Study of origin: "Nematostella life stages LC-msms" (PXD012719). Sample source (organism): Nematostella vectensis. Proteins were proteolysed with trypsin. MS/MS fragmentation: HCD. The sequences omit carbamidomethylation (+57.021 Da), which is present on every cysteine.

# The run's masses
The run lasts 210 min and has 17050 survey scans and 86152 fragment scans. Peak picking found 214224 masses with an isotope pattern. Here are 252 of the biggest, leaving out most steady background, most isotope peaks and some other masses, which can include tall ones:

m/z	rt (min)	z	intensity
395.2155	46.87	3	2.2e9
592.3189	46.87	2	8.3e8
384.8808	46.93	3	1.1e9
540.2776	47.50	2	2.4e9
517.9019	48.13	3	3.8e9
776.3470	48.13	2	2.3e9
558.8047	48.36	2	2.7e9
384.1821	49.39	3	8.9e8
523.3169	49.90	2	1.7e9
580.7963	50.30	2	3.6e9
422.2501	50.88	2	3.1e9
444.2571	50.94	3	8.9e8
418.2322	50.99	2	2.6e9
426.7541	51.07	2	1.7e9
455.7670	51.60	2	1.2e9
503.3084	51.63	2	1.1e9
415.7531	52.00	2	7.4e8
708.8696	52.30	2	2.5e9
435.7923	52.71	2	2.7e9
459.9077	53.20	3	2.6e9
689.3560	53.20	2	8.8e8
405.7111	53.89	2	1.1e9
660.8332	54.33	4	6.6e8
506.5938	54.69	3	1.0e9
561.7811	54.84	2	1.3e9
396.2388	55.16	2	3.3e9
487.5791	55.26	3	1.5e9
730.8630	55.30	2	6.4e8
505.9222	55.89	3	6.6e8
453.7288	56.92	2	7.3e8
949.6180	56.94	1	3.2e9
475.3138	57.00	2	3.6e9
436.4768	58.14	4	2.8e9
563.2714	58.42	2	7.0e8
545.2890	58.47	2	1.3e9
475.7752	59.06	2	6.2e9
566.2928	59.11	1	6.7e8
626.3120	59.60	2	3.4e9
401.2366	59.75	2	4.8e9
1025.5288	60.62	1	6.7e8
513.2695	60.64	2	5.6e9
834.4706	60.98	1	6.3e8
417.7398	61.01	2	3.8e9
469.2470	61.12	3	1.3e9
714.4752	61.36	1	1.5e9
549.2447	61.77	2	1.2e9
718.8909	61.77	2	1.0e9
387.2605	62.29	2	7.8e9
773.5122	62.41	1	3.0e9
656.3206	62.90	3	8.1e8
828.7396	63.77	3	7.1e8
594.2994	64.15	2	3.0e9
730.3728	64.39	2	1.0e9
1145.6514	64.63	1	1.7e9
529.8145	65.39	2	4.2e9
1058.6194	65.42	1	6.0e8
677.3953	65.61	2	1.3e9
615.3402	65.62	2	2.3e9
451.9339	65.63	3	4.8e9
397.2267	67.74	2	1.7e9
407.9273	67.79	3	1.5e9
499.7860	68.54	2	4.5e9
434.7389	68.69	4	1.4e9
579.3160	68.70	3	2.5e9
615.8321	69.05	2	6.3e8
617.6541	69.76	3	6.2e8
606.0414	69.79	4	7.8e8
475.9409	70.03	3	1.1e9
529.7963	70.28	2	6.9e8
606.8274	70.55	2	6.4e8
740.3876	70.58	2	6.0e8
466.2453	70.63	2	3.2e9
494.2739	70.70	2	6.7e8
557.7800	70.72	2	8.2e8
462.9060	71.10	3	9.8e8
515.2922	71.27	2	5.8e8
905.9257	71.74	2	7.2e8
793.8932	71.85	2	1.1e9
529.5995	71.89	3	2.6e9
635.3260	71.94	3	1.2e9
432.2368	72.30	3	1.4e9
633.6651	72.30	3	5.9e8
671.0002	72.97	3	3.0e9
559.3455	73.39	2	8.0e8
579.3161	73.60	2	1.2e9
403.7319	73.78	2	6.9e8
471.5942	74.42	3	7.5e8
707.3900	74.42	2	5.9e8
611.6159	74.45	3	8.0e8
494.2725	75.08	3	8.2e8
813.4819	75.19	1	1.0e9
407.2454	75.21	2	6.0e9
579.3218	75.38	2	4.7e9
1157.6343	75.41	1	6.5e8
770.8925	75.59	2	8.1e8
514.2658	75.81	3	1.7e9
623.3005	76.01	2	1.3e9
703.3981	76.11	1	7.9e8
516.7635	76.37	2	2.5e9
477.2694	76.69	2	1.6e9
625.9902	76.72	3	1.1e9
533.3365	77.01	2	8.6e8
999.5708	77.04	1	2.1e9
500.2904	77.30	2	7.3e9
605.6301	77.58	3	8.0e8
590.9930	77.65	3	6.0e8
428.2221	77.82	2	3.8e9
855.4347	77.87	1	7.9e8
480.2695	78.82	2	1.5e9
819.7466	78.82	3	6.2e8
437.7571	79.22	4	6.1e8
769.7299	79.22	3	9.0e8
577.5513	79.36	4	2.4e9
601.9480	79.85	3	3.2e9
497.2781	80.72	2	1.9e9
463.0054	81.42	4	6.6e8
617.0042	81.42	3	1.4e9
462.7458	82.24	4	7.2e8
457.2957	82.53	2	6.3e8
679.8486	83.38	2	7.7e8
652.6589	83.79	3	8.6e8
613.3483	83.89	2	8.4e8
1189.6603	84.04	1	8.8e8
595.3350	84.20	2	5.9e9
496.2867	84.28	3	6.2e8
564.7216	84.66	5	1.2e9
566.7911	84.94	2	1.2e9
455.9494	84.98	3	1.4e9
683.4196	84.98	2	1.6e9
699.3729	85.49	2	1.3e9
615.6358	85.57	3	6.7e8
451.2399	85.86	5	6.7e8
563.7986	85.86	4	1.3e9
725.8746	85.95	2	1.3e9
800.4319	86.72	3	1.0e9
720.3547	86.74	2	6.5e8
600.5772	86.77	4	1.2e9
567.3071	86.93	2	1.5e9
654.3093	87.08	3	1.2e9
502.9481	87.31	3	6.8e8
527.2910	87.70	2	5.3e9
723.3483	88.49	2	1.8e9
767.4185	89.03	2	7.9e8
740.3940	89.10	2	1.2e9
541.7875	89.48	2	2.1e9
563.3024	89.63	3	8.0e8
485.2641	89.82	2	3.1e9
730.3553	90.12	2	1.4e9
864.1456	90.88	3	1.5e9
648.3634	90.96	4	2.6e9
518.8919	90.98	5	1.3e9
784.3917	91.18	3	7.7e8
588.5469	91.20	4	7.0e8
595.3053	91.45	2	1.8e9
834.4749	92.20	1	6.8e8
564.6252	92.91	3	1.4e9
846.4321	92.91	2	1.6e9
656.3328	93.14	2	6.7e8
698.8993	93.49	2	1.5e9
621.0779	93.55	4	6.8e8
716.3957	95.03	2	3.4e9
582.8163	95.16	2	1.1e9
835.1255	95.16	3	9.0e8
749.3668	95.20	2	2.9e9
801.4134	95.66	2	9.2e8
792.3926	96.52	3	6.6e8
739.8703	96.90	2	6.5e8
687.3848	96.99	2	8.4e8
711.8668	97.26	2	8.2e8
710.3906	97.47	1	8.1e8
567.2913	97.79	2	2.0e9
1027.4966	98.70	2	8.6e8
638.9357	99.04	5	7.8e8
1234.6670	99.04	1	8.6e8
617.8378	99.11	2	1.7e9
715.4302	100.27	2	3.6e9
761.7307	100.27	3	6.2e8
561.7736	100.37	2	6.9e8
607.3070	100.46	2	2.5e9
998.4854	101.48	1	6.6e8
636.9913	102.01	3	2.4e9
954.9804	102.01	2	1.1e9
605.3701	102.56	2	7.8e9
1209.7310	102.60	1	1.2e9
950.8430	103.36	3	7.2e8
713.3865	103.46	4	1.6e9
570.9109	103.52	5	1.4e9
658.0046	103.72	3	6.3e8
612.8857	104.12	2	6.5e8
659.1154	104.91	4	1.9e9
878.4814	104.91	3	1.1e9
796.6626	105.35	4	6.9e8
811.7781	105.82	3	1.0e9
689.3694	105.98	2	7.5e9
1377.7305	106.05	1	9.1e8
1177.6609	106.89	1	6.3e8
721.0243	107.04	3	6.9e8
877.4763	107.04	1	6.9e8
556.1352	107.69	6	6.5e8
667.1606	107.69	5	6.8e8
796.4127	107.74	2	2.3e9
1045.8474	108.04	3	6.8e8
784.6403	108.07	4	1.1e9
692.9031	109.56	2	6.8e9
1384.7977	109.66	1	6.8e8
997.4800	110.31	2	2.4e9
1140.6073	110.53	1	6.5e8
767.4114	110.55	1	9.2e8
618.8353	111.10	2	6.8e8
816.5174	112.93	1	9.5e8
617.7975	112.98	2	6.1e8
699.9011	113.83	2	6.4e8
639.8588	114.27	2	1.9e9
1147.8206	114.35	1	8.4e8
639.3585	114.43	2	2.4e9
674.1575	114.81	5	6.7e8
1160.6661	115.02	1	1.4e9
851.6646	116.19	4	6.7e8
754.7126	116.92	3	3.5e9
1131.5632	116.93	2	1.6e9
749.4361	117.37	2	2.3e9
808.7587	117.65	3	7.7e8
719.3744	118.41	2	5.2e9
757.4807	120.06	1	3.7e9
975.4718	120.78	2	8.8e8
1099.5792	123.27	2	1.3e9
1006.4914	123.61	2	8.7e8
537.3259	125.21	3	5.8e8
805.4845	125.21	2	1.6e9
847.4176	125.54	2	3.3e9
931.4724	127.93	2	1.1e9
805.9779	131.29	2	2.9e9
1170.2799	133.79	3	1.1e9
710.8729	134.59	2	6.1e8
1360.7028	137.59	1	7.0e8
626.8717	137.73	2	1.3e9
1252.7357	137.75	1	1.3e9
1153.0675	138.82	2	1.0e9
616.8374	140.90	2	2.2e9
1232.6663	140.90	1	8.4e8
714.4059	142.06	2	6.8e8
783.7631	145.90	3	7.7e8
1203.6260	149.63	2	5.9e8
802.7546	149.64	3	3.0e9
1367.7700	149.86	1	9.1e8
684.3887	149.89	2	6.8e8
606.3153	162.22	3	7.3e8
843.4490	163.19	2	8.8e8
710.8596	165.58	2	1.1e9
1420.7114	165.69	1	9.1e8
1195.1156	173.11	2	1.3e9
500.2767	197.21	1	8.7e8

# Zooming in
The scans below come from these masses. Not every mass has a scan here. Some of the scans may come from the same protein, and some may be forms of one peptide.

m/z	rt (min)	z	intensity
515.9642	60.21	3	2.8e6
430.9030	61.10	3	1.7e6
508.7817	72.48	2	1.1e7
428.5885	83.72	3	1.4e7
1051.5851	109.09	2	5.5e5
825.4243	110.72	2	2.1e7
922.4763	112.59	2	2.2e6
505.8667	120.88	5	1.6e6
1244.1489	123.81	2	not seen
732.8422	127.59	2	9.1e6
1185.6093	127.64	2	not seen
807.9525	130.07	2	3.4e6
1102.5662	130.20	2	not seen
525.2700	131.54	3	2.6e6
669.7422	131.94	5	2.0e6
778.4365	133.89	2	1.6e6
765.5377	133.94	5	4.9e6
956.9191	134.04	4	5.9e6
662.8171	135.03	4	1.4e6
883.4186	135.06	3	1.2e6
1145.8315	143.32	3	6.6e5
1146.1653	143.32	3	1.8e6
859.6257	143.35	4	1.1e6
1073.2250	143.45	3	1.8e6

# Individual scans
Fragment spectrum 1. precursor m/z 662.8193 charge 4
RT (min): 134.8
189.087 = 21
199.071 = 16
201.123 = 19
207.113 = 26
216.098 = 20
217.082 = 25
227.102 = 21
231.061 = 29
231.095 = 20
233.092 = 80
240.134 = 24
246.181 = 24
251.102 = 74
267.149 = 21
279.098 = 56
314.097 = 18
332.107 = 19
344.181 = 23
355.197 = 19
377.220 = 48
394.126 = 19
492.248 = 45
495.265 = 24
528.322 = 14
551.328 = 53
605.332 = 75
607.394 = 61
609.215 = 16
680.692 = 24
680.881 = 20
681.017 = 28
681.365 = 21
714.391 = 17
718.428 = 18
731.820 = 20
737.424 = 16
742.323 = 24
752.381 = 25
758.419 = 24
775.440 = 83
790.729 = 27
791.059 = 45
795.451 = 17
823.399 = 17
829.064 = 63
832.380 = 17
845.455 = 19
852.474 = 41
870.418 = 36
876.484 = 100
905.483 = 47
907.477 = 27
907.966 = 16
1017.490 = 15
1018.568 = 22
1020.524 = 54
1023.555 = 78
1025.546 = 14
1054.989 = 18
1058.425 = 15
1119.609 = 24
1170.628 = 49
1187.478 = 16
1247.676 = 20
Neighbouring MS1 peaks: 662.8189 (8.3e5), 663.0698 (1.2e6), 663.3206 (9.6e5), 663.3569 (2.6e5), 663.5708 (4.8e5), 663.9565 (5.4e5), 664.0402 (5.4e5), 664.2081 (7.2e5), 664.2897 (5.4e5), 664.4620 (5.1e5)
Match: YDDTNPEKEEEKFFTGILDMVK (99%)
Source protein: Probable glutamine--tRNA ligase (NEMVEDRAFT_v1g167786, A7S8N2)
Peak labels: 189.09: int. DT-CO, 199.07: int. DT-H2O, 216.10: int. TN, 217.08: int. DT, 227.10: int. PE, 231.06: int. DD, 246.18: y2, 251.10: a2, 279.10: b2, 314.10: int. DDT-H2O, 332.11: int. DDT, 355.20: int. PEK, 377.22: y3, 394.13: b3, 492.25: y4, 605.33: y5, 609.22: b5, 680.69: y17^3, 714.39: y12^2, 718.43: y6, 742.32: int. PEKEEE, 752.38: y19^3, 758.42: y7-NH3, 775.44: y7, 790.73: y20^3, 791.06: y20^3 13C, 829.06: y21^3, 876.48: y8, 907.48: y15^2, 1020.52: y17^2, 1023.56: y9, 1170.63: y10

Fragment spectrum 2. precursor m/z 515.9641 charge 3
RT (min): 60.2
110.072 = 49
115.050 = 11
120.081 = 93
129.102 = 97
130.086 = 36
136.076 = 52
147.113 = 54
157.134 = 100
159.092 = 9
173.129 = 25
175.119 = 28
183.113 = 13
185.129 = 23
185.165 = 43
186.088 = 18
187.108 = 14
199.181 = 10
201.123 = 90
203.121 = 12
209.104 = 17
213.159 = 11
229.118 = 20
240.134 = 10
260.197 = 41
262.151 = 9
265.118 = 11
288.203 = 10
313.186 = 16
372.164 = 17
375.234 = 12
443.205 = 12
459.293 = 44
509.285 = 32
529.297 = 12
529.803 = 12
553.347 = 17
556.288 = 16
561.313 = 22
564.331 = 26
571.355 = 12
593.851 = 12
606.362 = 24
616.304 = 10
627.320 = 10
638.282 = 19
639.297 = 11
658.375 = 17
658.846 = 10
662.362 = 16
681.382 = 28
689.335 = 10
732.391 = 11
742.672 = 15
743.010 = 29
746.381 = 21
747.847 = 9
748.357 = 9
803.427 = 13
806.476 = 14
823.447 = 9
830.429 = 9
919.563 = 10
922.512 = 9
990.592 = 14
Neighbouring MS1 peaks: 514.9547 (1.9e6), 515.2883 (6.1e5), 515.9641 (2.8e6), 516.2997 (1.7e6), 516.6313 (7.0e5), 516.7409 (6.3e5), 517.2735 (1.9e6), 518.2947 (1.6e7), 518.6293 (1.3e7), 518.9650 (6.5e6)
Match: AIYAHALTVFPSKK (99%)
Source protein: Pre-mRNA-processing factor 6 (NEMVEDRAFT_v1g130381, A7SSX5)
Peak labels: 110.07: imm. H, 120.08: imm. F, 129.10: y1-H2O, 130.09: y1-NH3, 136.08: imm. Y, 147.11: y1, 157.13: a2, 173.13: int. TV-CO, 183.11: int. TV-H2O, 185.13: b2, 201.12: int. TV, 209.10: int. AH, 313.19: int. PSK, 372.16: int. YAH, 443.21: int. YAHA, 459.29: y4, 556.29: b5, 564.33: y10^2, 606.36: y5, 627.32: b6, 681.38: y12^2, 806.48: y7, 823.45: b8-H2O, 919.56: y8, 922.51: b9-H2O, 990.59: y9

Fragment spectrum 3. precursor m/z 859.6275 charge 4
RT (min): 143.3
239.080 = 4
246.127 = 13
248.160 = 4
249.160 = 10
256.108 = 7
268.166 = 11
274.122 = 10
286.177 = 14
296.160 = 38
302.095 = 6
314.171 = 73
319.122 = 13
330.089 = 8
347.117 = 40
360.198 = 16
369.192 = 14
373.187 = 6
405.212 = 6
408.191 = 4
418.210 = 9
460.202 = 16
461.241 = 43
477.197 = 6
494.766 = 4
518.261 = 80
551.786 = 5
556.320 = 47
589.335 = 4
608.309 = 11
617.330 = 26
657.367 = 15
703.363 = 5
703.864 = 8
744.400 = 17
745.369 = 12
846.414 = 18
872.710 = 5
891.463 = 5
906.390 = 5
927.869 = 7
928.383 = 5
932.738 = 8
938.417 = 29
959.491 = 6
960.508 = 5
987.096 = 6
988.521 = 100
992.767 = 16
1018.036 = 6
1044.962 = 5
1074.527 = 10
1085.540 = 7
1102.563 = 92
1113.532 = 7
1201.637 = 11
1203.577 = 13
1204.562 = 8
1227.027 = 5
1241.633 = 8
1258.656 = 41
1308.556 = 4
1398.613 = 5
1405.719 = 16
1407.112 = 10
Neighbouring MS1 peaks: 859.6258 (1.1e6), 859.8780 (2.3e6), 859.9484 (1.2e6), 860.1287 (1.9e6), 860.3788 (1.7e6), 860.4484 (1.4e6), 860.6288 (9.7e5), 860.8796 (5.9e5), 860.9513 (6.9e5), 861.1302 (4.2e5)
Match: WCIYPTYDFTHCLCDSIEDITHSLCTK (90%)
Source protein: Probable glutamine--tRNA ligase (NEMVEDRAFT_v1g167786, A7S8N2)
Peak labels: 248.16: y2, 319.12: a2, 347.12: b2, 373.19: y6^2, 408.19: y3, 460.20: b3, 477.20: int. PTYD, 608.31: y5, 745.37: y6, 846.41: y7, 938.42: y23^3, 959.49: y8, 992.77: y24^3, 1044.96: y17^2, 1074.53: y9, 1203.58: y10, 1398.61: y23-NH3^2, 1407.11: y23^2

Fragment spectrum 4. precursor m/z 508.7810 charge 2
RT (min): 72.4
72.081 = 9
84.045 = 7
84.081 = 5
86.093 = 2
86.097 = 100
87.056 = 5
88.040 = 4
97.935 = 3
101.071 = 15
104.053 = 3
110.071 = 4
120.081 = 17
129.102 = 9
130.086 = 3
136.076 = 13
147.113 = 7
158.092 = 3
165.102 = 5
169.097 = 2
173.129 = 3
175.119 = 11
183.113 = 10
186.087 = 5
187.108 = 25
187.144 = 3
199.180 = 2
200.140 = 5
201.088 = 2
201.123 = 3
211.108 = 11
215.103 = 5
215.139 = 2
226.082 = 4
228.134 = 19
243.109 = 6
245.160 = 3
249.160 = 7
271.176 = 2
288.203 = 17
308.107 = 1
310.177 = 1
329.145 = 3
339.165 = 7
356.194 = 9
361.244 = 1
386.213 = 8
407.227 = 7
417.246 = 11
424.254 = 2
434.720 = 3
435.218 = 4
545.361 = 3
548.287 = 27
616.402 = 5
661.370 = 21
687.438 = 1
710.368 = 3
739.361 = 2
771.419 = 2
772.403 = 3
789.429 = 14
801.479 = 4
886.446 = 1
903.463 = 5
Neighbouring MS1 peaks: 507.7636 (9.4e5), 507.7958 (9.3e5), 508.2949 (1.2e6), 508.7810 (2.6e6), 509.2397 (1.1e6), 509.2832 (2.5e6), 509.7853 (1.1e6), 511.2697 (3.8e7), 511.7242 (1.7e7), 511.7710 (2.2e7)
Match: LNQLMELR (99%)
Source protein: Uncharacterized protein (NEMVEDRAFT_v1g243714, A7S9A6)
Peak labels: 84.05: imm. E-H2O, 86.10: imm. L/I, 87.06: imm. N, 101.07: imm. Q, 104.05: imm. M, 158.09: y1-NH3, 175.12: y1, 200.14: a2, 211.11: b2-NH3, 228.13: b2, 243.11: int. NQ, 271.18: y2-NH3, 288.20: y2, 339.17: b3-NH3, 356.19: b3, 386.21: y6-H2O^2, 417.25: y3, 548.29: y4, 661.37: y5, 771.42: y6-H2O, 772.40: y6-NH3, 789.43: y6, 886.45: y7-NH3

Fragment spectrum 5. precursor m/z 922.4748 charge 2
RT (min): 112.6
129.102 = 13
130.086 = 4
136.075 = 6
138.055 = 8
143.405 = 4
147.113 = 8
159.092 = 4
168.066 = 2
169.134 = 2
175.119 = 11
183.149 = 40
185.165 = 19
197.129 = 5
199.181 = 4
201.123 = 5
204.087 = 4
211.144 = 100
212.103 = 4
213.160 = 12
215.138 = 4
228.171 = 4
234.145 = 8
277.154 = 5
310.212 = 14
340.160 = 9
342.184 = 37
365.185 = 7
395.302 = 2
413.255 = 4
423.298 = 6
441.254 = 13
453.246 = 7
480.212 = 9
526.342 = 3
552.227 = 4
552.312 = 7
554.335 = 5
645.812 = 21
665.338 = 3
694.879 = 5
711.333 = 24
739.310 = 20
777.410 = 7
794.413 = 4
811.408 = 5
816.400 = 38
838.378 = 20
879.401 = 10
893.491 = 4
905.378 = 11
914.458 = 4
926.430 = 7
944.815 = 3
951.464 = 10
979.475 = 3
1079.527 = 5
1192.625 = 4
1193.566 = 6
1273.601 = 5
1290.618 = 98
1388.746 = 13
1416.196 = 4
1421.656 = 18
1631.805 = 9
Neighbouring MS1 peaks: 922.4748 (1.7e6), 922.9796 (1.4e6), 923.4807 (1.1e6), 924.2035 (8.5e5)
Match: VIPLMPNQIVCVDMSK (99%)
Source protein: Uncharacterized protein (NEMVEDRAFT_v1g243714, A7S9A6)
Peak labels: 129.10: y1-H2O, 130.09: y1-NH3, 147.11: y1, 183.15: int. IP-CO, 185.17: a2, 211.14: int. IP, 212.10: int. PN, 213.16: b2, 234.15: y2, 310.21: b3, 340.16: int. PNQ, 342.18: int. PLM, 365.19: y3, 395.30: a4, 423.30: b4, 453.25: int. PNQI, 480.21: y4, 526.34: a5, 552.31: int. PNQIV, 554.34: b5, 645.81: y11^2, 711.33: y12^2, 739.31: y6, 816.40: y14^2, 838.38: y7, 893.49: b8, 951.46: y8, 1079.53: y9, 1193.57: y10, 1273.60: y11-NH3, 1290.62: y11, 1421.66: y12, 1631.81: y14

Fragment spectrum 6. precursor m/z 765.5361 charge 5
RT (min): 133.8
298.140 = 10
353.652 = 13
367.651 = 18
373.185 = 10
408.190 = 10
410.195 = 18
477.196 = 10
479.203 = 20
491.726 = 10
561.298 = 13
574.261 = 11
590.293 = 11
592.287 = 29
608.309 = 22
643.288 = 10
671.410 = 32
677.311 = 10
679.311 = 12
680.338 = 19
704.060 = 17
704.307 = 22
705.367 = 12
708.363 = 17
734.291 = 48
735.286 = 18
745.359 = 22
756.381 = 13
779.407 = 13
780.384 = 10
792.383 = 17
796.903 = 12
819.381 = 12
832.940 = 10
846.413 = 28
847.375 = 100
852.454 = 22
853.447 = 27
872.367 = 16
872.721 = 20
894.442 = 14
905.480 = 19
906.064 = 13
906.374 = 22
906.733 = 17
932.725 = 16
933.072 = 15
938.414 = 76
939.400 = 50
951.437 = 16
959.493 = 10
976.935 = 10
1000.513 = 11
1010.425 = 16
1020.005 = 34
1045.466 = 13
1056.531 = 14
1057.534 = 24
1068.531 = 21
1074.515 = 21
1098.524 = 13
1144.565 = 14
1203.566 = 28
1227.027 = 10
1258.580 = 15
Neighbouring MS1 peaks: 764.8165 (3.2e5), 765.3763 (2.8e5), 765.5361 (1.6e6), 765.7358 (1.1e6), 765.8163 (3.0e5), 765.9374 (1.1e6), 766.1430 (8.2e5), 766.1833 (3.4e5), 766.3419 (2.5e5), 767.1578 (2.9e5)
Match: SGDKWCIYPTYDFTHCLCDSIEDITHSLCTK via the M+1 peak (90%)
Source protein: Probable glutamine--tRNA ligase (NEMVEDRAFT_v1g167786, A7S8N2)
Peak labels: 367.65: b6^2, 373.19: y6^2, 408.19: y3, 477.20: int. PTYD, 574.26: b5, 590.29: y5-H2O, 608.31: y5, 677.31: b11-H2O^2, 734.29: b6, 745.36: y6, 819.38: a7, 846.41: y7, 847.38: b7, 872.37: y21^3, 906.06: y22^3, 938.41: y23^3, 959.49: y8, 1010.43: b8, 1056.53: y9-H2O, 1057.53: y9-H2O 13C, 1074.52: y9, 1203.57: y10

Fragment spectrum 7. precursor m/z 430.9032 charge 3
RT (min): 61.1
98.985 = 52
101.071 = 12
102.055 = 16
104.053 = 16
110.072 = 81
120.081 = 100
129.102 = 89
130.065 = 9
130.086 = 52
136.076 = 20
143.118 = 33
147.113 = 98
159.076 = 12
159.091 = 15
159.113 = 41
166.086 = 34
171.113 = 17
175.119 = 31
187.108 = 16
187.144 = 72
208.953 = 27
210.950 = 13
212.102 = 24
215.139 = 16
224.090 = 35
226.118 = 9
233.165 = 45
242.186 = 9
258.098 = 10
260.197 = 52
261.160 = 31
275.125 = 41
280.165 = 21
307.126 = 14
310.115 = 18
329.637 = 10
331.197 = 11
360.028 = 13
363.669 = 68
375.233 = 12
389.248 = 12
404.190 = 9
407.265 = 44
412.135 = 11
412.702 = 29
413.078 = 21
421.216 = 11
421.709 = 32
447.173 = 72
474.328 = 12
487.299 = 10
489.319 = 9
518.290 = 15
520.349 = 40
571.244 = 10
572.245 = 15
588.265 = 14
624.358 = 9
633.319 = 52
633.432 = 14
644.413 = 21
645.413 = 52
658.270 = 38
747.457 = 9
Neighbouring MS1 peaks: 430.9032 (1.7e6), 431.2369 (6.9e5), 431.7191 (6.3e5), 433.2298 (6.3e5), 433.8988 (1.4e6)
Match: HHGDPNILFLK (99%)
Source protein: Sulfotransferase domain-containing protein (NEMVEDRAFT_v1g106239, A7S681)
Peak labels: 110.07: imm. H, 120.08: imm. F, 129.10: y1-H2O, 130.09: y1-NH3, 147.11: y1, 224.09: b4^2, 242.19: y2-H2O, 260.20: y2, 275.13: b2, 310.12: int. HGD, 329.64: b6^2, 407.27: y3, 447.17: b4, 520.35: y4, 633.43: y5, 658.27: b6

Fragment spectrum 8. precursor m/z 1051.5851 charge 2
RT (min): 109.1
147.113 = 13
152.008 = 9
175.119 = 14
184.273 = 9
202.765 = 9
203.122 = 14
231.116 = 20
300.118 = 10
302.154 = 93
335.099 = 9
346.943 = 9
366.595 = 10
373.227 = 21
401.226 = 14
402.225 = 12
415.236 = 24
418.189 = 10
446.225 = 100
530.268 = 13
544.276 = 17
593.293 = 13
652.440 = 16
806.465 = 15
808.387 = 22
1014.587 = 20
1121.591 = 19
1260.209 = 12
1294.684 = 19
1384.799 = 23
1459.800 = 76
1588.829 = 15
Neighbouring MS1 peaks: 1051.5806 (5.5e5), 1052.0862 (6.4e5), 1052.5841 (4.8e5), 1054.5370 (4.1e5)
Match: VMAVLEPLKVTITNFPSDK (99%)
Source protein: Probable glutamine--tRNA ligase (NEMVEDRAFT_v1g167786, A7S8N2)
Peak labels: 147.11: y1, 203.12: a2, 231.12: b2, 300.12: int. PSD, 302.15: b3, 373.23: a4, 401.23: b4, 415.24: int. MAVL, 446.23: y4, 593.29: y5, 652.44: int. PLKVTI, 808.39: y7, 1121.59: y10, 1459.80: y13

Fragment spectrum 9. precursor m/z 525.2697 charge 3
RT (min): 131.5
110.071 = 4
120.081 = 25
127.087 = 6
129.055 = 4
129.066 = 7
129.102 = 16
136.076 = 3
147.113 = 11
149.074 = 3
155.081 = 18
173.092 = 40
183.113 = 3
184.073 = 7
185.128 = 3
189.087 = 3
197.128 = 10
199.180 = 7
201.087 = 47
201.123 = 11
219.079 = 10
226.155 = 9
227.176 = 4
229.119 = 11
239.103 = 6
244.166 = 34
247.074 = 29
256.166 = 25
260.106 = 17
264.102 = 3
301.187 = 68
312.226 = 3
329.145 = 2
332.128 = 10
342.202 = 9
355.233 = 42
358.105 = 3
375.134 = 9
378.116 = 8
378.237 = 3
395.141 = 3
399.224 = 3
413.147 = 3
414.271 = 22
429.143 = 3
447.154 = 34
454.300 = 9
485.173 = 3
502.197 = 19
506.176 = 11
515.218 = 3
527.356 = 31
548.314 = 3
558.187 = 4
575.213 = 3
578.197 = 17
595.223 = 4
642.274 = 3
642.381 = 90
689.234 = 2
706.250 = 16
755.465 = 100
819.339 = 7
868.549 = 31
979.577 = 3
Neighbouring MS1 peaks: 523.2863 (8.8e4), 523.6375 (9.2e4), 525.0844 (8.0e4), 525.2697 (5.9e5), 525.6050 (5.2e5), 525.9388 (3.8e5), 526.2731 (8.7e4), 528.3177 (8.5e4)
Match: AEMDMQILDLLGPK (99%)
Source protein: Probable glutamine--tRNA ligase (NEMVEDRAFT_v1g167786, A7S8N2)
Peak labels: 127.09: int. GP-CO, 129.10: y1-H2O, 147.11: y1, 155.08: int. GP, 173.09: a2, 199.18: int. IL-CO, 201.09: b2, 201.12: int. LD-CO, 219.08: int. MD-CO, 226.16: y2-H2O, 227.18: int. IL, 229.12: int. LD, 244.17: y2, 247.07: int. MD, 260.11: int. MQ, 301.19: y3, 332.13: b3, 342.20: int. ILD, 355.23: int. QIL, 375.13: int. DMQ, 378.12: int. MDM, 378.24: y7^2, 399.22: int. DLLG, 414.27: y4, 429.14: b4-H2O, 447.15: b4, 506.18: int. MDMQ, 527.36: y5, 578.20: b5, 642.38: y6, 706.25: b6, 755.47: y7, 819.34: b7, 868.55: y8, 979.58: y9-NH3

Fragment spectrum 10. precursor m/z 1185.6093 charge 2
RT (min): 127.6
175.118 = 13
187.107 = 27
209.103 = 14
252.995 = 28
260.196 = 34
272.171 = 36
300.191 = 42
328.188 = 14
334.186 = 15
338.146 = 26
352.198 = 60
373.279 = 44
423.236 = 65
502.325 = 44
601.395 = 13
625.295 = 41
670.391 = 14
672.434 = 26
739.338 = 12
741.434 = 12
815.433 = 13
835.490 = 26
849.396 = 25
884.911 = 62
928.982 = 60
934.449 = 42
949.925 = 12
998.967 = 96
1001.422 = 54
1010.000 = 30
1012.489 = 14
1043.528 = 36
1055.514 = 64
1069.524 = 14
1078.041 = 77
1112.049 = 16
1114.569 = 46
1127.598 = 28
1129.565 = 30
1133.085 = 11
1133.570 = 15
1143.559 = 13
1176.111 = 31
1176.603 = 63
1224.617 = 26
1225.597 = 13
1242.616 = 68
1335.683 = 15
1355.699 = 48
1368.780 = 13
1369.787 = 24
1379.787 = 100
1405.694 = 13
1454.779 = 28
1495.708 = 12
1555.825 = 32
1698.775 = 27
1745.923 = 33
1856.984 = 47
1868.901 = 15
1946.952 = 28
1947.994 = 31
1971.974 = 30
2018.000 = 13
Match: ITHASDNFDKLYEYAVELIK via the M+1 peak (99%)
Source protein: Probable glutamine--tRNA ligase (NEMVEDRAFT_v1g167786, A7S8N2)
Peak labels: 209.10: int. HA, 260.20: y2, 334.19: b3-H2O, 352.20: b3, 373.28: y3, 423.24: b4, 502.33: y4, 601.40: y5, 625.30: b6, 672.43: y6, 739.34: b7, 835.49: y7, 849.40: b14^2, 884.91: b15^2, 934.45: b16^2, 998.97: b17^2, 1001.42: b9, 1055.51: b18^2, 1069.52: y18-NH3^2, 1078.04: y18^2, 1112.05: b19^2, 1127.60: y9, 1176.11: prec-H2O^2, 1176.60: prec-NH3^2, 1224.62: b11-H2O, 1225.60: b11-NH3, 1242.62: b11, 1368.78: y11, 1369.79: y11 13C, 1405.69: b12, 1946.95: y16, 2018.00: y17

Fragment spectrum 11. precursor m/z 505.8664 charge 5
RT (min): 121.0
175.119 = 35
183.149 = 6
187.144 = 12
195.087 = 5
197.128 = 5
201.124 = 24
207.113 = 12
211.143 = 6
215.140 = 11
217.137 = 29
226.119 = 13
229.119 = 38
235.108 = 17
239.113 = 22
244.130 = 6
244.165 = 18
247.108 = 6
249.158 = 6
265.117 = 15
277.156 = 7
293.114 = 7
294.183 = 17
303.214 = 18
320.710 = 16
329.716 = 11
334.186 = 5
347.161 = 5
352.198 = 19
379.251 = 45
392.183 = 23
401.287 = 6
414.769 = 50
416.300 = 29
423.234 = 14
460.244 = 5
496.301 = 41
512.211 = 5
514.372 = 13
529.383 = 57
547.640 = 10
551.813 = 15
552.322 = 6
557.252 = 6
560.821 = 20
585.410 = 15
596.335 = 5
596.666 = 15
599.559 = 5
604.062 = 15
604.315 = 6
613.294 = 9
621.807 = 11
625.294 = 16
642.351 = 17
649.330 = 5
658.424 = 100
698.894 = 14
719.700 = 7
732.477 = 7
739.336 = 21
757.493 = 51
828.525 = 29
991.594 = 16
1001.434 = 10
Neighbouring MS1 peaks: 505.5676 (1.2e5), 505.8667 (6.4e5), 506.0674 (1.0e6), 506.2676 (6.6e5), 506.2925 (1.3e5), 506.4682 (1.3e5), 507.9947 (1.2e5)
Match: ITHASDNFDKLYEYAVELIKR (99%)
Source protein: Probable glutamine--tRNA ligase (NEMVEDRAFT_v1g167786, A7S8N2)
Peak labels: 175.12: y1, 187.14: a2, 197.13: b2-H2O, 201.12: int. VE-CO, 207.11: int. YA-CO, 215.14: b2, 229.12: int. VE, 235.11: int. YA, 239.11: int. TH, 244.13: int. DK, 249.16: int. LY-CO, 265.12: int. YE-CO, 277.16: int. LY, 293.11: int. YE, 303.21: y2, 320.71: y5-H2O^2, 329.72: y5^2, 334.19: b3-H2O, 352.20: b3, 379.25: y6^2, 414.77: y7^2, 416.30: y3, 423.23: b4, 496.30: y8^2, 529.38: y4, 551.81: y9-H2O^2, 560.82: y9^2, 596.34: y14^3, 613.29: b11-NH3^2, 621.81: b11^2, 625.29: b6, 642.35: y10^2, 658.42: y5, 698.89: y11^2, 739.34: b7, 757.49: y6, 828.53: y7, 991.59: y8, 1001.43: b9

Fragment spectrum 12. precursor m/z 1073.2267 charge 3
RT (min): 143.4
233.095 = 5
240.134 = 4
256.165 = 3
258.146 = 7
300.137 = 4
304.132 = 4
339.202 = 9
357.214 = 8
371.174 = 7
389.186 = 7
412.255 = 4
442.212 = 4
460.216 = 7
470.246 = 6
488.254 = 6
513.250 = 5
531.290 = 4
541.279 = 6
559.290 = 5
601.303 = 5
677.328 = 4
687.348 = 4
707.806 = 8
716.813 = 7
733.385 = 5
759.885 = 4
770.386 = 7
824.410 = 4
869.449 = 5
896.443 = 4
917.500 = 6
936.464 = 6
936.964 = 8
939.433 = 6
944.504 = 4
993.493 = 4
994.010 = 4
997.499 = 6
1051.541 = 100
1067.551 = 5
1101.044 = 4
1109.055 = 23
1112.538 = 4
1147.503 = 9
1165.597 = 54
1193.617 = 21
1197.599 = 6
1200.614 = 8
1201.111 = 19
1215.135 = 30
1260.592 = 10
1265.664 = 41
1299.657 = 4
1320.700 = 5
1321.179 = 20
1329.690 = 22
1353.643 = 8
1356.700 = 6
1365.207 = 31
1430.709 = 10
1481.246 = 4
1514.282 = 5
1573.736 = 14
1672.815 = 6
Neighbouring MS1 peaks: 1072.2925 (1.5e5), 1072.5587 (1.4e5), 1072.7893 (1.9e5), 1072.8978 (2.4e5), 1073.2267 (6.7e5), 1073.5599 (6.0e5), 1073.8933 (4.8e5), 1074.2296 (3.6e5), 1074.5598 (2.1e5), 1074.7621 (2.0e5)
Match: VGVTMAQTVIDPLMLEACVRDELNLTATR via the M+1 peak (90%)
Source protein: Probable glutamine--tRNA ligase (NEMVEDRAFT_v1g167786, A7S8N2)
Peak labels: 233.10: int. TM, 240.13: int. GVT-H2O, 256.17: b3, 258.15: int. GVT, 304.13: int. TMA, 339.20: b4-H2O, 357.21: b4, 389.19: int. GVTM, 470.25: b5-H2O, 488.25: b5, 541.28: b6-H2O, 559.29: b6, 687.35: b7, 759.89: y13^2, 770.39: b8-H2O, 824.41: y14^2, 869.45: b9-H2O, 917.50: y8, 994.01: y17-H2O^2, 1051.54: y18^2, 1109.06: y19^2, 1165.60: y20^2, 1215.14: y21^2, 1265.66: y22^2, 1320.70: y23-H2O^2, 1321.18: y23-NH3^2, 1329.69: y23^2, 1356.70: y24-NH3^2, 1365.21: y24^2, 1430.71: y25^2, 1481.25: y26^2

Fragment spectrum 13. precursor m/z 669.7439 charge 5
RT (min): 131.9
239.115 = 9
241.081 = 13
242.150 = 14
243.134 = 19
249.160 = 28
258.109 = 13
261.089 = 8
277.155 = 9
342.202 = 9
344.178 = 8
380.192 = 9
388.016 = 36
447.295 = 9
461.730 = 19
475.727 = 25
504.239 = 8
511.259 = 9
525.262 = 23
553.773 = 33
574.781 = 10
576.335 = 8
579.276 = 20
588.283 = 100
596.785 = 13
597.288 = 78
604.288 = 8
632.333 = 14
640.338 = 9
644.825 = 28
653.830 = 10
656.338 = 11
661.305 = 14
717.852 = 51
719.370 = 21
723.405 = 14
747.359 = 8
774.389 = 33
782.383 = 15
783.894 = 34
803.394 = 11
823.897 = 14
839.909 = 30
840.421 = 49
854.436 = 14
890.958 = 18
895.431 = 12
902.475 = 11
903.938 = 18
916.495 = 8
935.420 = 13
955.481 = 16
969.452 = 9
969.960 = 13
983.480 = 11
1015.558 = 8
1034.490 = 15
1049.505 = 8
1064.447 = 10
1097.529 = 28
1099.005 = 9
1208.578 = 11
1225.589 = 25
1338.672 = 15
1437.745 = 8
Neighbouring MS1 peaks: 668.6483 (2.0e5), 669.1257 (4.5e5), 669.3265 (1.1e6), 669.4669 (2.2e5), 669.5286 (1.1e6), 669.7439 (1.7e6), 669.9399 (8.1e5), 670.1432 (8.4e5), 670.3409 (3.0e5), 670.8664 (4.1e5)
Match: unidentified

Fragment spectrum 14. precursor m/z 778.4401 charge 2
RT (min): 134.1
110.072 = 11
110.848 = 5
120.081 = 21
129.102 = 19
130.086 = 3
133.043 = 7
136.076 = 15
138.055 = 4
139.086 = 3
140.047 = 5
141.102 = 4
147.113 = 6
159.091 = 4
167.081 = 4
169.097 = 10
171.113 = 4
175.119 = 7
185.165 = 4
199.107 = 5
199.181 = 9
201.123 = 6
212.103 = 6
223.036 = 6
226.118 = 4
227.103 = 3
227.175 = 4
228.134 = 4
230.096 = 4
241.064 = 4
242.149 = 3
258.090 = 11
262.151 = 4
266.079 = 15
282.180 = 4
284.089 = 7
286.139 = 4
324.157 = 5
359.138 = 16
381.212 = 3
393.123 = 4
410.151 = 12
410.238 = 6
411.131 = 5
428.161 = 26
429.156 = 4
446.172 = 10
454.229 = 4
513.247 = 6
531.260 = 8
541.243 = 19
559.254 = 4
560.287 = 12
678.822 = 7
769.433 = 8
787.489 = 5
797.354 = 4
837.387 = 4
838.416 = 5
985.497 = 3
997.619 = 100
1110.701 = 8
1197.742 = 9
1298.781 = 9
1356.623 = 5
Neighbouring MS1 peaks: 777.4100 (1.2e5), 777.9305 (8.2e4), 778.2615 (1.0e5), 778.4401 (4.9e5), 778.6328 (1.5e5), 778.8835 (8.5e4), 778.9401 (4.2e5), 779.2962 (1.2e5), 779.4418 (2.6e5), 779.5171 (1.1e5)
Match: CPTSIPLWLLLSR (99%)
Source protein: Pre-mRNA-processing factor 6 (NEMVEDRAFT_v1g130381, A7SSX5)
Peak labels: 133.04: a1, 159.09: imm. W, 171.11: int. PT-CO, 175.12: y1, 199.11: int. PT, 199.18: int. LL-CO, 201.12: int. SI, 227.18: int. LL, 230.10: a2, 258.09: b2, 262.15: y2, 286.14: int. PTS, 359.14: b3, 428.16: b4-H2O, 446.17: b4, 531.26: a5, 541.24: b5-H2O, 559.25: b5, 769.43: prec-H2O^2, 787.49: y6, 997.62: y8, 1110.70: y9, 1197.74: y10, 1298.78: y11

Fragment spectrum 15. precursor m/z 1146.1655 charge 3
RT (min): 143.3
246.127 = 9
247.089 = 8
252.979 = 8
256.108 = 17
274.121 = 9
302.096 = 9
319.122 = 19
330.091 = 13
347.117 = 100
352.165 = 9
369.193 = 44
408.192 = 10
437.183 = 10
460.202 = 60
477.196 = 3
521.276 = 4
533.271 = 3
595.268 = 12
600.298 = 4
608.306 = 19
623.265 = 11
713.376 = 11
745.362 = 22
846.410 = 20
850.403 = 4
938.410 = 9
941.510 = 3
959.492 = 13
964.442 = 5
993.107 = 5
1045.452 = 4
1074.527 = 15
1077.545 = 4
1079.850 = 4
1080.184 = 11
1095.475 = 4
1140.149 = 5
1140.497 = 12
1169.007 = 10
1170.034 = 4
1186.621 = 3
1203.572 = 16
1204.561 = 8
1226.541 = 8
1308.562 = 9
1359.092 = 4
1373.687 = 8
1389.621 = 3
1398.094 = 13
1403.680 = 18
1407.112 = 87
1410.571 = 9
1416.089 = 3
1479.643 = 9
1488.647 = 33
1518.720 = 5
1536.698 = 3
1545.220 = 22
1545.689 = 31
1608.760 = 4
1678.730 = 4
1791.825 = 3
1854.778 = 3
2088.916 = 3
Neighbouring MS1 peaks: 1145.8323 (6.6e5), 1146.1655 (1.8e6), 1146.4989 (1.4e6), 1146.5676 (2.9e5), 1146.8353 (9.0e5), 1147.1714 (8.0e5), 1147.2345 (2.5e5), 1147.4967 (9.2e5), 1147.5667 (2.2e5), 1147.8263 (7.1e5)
Match: WCIYPTYDFTHCLCDSIEDITHSLCTK via the M+1 peak (99%)
Source protein: Probable glutamine--tRNA ligase (NEMVEDRAFT_v1g167786, A7S8N2)
Peak labels: 246.13: int. CI-CO, 274.12: int. CI, 319.12: a2, 347.12: b2, 408.19: y3, 437.18: int. CIY, 460.20: b3, 477.20: int. PTYD, 521.28: y4, 595.27: a4, 608.31: y5, 623.27: b4, 745.36: y6, 846.41: y7, 959.49: y8, 1074.53: y9, 1095.48: y18^2, 1140.15: prec-NH3^3, 1169.01: y19^2, 1203.57: y10, 1226.54: y20^2, 1398.09: y23-H2O^2, 1403.68: y12, 1407.11: y23^2, 1479.64: y24-H2O^2, 1488.65: y24^2, 1518.72: y13, 1678.73: y14, 1791.83: y15, 2088.92: y17

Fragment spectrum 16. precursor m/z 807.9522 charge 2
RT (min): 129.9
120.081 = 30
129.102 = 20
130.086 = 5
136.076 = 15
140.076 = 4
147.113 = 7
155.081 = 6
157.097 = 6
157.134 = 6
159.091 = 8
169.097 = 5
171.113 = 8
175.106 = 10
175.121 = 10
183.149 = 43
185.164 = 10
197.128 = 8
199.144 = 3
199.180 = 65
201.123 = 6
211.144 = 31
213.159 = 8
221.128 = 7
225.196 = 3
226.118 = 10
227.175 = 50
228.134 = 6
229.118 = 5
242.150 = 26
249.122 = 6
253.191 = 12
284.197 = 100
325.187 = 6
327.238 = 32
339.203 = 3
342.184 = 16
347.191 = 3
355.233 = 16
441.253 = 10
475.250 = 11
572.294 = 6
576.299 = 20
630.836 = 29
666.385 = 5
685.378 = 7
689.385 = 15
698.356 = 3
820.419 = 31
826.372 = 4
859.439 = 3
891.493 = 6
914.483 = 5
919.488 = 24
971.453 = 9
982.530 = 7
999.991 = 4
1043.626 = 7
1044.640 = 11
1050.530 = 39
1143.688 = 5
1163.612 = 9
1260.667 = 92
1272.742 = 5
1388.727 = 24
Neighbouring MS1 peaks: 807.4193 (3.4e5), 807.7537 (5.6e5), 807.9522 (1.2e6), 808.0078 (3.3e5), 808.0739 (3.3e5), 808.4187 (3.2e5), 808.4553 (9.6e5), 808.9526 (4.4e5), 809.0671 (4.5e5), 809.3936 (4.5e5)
Match: LLGAPIMVMLTQAEK (99%)
Source protein: RRM domain-containing protein (NEMVEDRAFT_v1g216000, A7SQW0)
Peak labels: 129.10: y1-H2O, 130.09: y1-NH3, 147.11: y1, 169.10: int. AP, 171.11: int. LG, 183.15: int. PI-CO, 199.18: a2, 211.14: int. PI, 226.12: int. GAP, 227.18: b2, 242.15: int. LGA, 284.20: b3, 327.24: a4, 339.20: int. LGAP, 342.18: int. PIM, 347.19: y3, 355.23: b4, 441.25: int. PIMV, 475.25: y4, 572.29: int. PIMVM, 576.30: y5, 630.84: y11^2, 685.38: int. PIMVML, 689.39: y6, 820.42: y7, 919.49: y8, 1050.53: y9, 1163.61: y10, 1260.67: y11, 1388.73: y13

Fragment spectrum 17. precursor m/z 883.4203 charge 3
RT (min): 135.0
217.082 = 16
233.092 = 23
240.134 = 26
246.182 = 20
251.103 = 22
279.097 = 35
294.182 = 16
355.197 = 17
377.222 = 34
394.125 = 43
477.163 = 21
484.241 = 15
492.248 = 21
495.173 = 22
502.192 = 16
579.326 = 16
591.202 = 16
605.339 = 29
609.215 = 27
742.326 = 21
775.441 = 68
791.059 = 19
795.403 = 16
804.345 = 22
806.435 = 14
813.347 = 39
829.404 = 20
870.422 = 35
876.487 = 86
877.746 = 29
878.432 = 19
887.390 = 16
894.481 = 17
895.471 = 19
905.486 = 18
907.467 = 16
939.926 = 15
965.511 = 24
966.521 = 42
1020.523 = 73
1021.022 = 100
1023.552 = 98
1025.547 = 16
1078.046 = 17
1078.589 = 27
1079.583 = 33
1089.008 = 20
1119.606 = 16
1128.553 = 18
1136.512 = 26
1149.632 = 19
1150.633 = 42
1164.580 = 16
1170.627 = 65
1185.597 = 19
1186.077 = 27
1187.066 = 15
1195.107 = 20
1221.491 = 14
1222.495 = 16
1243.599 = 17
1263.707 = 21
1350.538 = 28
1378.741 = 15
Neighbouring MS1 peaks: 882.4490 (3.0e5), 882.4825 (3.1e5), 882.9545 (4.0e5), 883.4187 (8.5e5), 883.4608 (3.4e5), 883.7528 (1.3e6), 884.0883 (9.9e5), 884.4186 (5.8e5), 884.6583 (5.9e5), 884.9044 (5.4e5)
Same neutral mass as scan 1, at another charge and at about the same time. The peaks in common include that scan's y4, y5, y7, y8, y9, y10, y15^2 and y17^2.
Match: YDDTNPEKEEEKFFTGILDMVK (99%)
Source protein: Probable glutamine--tRNA ligase (NEMVEDRAFT_v1g167786, A7S8N2)
Peak labels: 217.08: int. DT, 246.18: y2, 251.10: a2, 279.10: b2, 355.20: int. PEK, 377.22: y3, 394.13: b3, 477.16: b4-H2O, 484.24: int. PEKE, 492.25: y4, 495.17: b4, 591.20: b5-H2O, 605.34: y5, 609.22: b5, 742.33: int. PEKEEE, 775.44: y7, 804.35: b13-H2O^2, 813.35: b13^2, 876.49: y8, 877.75: prec-NH3^3, 907.47: y15^2, 1020.52: y17^2, 1021.02: y17^2 13C, 1023.55: y9, 1136.51: b19^2, 1170.63: y10, 1221.49: b10, 1222.50: b10 13C, 1350.54: b11

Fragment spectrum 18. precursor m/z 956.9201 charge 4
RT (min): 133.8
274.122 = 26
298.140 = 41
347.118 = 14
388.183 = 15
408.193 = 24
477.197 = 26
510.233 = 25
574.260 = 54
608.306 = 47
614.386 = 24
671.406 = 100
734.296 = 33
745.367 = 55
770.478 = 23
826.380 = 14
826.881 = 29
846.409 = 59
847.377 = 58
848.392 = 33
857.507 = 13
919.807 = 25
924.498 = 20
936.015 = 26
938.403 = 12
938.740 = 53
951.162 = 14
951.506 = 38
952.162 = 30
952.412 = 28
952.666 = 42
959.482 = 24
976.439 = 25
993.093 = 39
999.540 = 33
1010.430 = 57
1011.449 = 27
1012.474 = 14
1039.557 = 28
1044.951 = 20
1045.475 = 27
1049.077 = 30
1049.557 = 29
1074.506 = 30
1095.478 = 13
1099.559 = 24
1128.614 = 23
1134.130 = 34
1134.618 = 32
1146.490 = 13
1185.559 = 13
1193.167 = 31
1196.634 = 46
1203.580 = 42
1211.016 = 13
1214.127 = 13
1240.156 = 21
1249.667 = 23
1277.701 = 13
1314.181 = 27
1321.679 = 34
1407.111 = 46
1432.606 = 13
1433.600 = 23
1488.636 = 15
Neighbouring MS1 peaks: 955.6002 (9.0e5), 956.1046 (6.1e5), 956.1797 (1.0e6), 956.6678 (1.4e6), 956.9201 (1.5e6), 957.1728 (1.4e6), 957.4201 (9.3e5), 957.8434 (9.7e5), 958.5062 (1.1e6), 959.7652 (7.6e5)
Match: SGDKWCIYPTYDFTHCLCDSIEDITHSLCTK via the M+2 peak (99%)
Source protein: Probable glutamine--tRNA ligase (NEMVEDRAFT_v1g167786, A7S8N2)
Peak labels: 388.18: b4, 408.19: y3, 477.20: int. PTYD, 574.26: b5, 608.31: y5, 734.30: b6, 745.37: y6, 846.41: y7, 847.38: b7, 938.40: y23^3, 938.74: y23^3 13C, 952.16: prec-NH3^4, 952.41: prec-NH3^4 13C, 952.67: prec-NH3^4 13C2, 959.48: y8, 976.44: y16^2, 993.09: b24^3, 1010.43: b8, 1044.95: y17^2, 1074.51: y9, 1095.48: y18^2, 1185.56: y10-H2O, 1203.58: y10, 1407.11: y23^2, 1432.61: b23^2, 1488.64: y24^2

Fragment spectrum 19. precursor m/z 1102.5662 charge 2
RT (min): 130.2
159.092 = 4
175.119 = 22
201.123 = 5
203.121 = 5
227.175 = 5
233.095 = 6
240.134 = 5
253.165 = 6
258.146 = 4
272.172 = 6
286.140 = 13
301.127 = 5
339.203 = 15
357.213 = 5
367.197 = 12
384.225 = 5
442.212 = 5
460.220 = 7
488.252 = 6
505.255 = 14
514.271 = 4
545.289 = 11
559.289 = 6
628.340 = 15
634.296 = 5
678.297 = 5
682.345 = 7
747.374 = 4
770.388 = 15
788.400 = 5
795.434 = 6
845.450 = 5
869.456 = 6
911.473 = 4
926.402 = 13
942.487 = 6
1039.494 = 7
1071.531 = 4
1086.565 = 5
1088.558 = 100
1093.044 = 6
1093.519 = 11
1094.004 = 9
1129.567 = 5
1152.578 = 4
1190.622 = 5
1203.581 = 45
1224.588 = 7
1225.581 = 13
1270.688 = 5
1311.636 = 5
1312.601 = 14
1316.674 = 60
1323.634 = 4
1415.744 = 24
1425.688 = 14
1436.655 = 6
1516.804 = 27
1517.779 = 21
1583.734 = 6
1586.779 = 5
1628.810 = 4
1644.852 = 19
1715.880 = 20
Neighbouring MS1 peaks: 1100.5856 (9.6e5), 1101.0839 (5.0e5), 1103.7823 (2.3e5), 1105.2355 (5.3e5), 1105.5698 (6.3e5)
Match: VGVTMAQTVIDPLMLEACVR via the M+1 peak (95%)
Source protein: Probable glutamine--tRNA ligase (NEMVEDRAFT_v1g167786, A7S8N2)
Peak labels: 175.12: y1, 201.12: int. VT, 233.10: int. TM, 240.13: int. GVT-H2O, 258.15: int. GVT, 339.20: b4-H2O, 357.21: b4, 488.25: b5, 505.26: y4, 559.29: b6, 634.30: y5, 747.37: y6, 770.39: b8-H2O, 788.40: b8, 869.46: b9-H2O, 1071.53: y9-NH3, 1088.56: y9, 1093.04: prec-H2O^2, 1203.58: y10, 1316.67: y11, 1415.74: y12, 1516.80: y13, 1644.85: y14, 1715.88: y15

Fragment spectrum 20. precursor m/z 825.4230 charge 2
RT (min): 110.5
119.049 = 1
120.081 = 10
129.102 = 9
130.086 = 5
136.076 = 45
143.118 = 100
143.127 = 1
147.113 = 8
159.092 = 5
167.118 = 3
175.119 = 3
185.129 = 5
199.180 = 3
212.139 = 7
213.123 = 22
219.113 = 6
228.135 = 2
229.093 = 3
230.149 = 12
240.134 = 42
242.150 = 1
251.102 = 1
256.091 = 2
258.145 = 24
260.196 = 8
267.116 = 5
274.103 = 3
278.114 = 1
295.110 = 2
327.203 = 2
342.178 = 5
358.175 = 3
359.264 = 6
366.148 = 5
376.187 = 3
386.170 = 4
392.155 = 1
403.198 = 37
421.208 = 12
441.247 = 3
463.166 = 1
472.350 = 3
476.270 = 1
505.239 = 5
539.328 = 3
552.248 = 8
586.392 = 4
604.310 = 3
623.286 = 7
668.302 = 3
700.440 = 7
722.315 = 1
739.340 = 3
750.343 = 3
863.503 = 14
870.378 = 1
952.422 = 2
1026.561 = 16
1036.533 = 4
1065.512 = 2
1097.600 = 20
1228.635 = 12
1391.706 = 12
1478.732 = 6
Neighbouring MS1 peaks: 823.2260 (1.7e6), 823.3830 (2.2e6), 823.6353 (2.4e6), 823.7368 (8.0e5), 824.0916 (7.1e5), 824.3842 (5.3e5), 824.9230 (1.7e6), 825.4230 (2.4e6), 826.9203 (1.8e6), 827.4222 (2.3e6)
Match: GTDINIENFAVSELK (55%)
Source protein: Gem-associated protein 7 (NEMVEDRAFT_v1g164856, A7S0B3), if the peptide is right
Peak labels: 120.08: imm. F, 129.10: y1-H2O, 130.09: y1-NH3, 147.11: y1, 256.09: b3-H2O, 260.20: y2, 274.10: b3, 476.27: y4, 1036.53: y9

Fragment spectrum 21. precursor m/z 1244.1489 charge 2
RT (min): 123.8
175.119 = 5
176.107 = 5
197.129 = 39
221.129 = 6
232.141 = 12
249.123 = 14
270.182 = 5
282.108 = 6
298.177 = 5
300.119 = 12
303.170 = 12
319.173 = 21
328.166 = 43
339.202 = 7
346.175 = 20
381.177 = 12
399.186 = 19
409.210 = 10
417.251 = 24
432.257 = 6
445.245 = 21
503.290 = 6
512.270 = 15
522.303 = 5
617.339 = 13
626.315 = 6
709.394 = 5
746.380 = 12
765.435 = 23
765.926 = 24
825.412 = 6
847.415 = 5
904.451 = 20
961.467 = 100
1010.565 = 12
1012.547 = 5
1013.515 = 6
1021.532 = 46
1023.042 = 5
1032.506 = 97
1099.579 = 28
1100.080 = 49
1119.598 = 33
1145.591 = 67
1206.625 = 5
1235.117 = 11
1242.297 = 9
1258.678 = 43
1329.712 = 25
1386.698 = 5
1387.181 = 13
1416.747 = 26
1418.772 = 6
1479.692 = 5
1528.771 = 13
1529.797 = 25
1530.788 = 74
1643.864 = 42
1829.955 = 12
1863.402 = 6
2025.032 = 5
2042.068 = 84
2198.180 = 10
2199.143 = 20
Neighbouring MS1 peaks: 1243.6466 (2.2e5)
Match: FTPVPDSVINSALLAGGTENALSGR via the M+1 peak (99%)
Source protein: Pre-mRNA-processing factor 6 (NEMVEDRAFT_v1g130381, A7SSX5)
Peak labels: 175.12: y1, 197.13: int. PV, 221.13: a2, 232.14: y2, 249.12: b2, 282.11: int. PDS-H2O, 298.18: int. TPV, 300.12: int. PDS, 319.17: y3, 328.17: b3-H2O, 346.18: b3, 399.19: int. VPDS, 409.21: int. PVPD, 417.25: a4, 432.26: y4, 445.25: b4, 503.29: y5, 512.27: int. PDSVI, 617.34: y6, 626.32: int. PDSVIN, 746.38: y7, 825.41: b8-H2O, 904.45: y9, 961.47: y10, 1021.53: y21^2, 1032.51: y11, 1119.60: y23^2, 1145.59: y12, 1258.68: y13, 1329.71: y14, 1416.75: y15, 1530.79: y16, 1643.86: y17, 2025.03: y21-NH3, 2042.07: y21

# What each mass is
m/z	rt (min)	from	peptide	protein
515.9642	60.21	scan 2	AIYAHALTVFPSKK	Pre-mRNA-processing factor 6 (A7SSX5)
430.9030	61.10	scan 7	HHGDPNILFLK	Sulfotransferase domain-containing protein (A7S681)
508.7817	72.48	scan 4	LNQLMELR	Uncharacterized protein (A7S9A6)
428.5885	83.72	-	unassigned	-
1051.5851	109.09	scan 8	VMAVLEPLKVTITNFPSDK	Probable glutamine--tRNA ligase (A7S8N2)
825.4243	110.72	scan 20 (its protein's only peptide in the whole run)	GTDINIENFAVSELK (uncertain)	Gem-associated protein 7 (A7S0B3), if the peptide is right (rests on one peptide)
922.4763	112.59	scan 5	VIPLMPNQIVCVDMSK	Uncharacterized protein (A7S9A6)
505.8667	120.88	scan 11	ITHASDNFDKLYEYAVELIKR	Probable glutamine--tRNA ligase (A7S8N2)
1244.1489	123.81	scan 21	FTPVPDSVINSALLAGGTENALSGR via the M+1 peak	Pre-mRNA-processing factor 6 (A7SSX5)
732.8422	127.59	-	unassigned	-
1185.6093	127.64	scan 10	ITHASDNFDKLYEYAVELIK via the M+1 peak	Probable glutamine--tRNA ligase (A7S8N2)
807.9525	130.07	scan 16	LLGAPIMVMLTQAEK	RRM domain-containing protein (A7SQW0)
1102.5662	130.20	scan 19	VGVTMAQTVIDPLMLEACVR via the M+1 peak	Probable glutamine--tRNA ligase (A7S8N2)
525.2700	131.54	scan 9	AEMDMQILDLLGPK	Probable glutamine--tRNA ligase (A7S8N2)
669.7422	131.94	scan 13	unassigned	-
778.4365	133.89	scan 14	CPTSIPLWLLLSR	Pre-mRNA-processing factor 6 (A7SSX5)
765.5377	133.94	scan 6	SGDKWCIYPTYDFTHCLCDSIEDITHSLCTK via the M+1 peak	Probable glutamine--tRNA ligase (A7S8N2)
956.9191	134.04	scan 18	SGDKWCIYPTYDFTHCLCDSIEDITHSLCTK via the M+2 peak	Probable glutamine--tRNA ligase (A7S8N2)
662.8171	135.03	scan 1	YDDTNPEKEEEKFFTGILDMVK	Probable glutamine--tRNA ligase (A7S8N2)
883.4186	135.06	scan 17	YDDTNPEKEEEKFFTGILDMVK	Probable glutamine--tRNA ligase (A7S8N2)
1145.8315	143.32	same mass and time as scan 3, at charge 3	WCIYPTYDFTHCLCDSIEDITHSLCTK	Probable glutamine--tRNA ligase (A7S8N2)
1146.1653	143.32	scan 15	WCIYPTYDFTHCLCDSIEDITHSLCTK via the M+1 peak	Probable glutamine--tRNA ligase (A7S8N2)
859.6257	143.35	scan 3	WCIYPTYDFTHCLCDSIEDITHSLCTK	Probable glutamine--tRNA ligase (A7S8N2)
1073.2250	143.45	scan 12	VGVTMAQTVIDPLMLEACVRDELNLTATR via the M+1 peak	Probable glutamine--tRNA ligase (A7S8N2)

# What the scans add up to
- Scans 1, 3, 6, 8, 9, 10, 11, 12, 15, 17, 18 and 19: 9 peptides of Probable glutamine--tRNA ligase (NEMVEDRAFT_v1g167786, A7S8N2). These scans cover residues 165-178, 302-323, 332-352, 428-458 and 539-586 of its 776 residues.
- Scans 2, 14 and 21: 3 peptides of Pre-mRNA-processing factor 6 (NEMVEDRAFT_v1g130381, A7SSX5). These scans cover residues 175-199, 553-566 and 731-743 of its 935 residues.
- Scans 4 and 5: 2 peptides of Uncharacterized protein (NEMVEDRAFT_v1g243714, A7S9A6). These scans cover residues 76-83 and 110-125 of its 425 residues.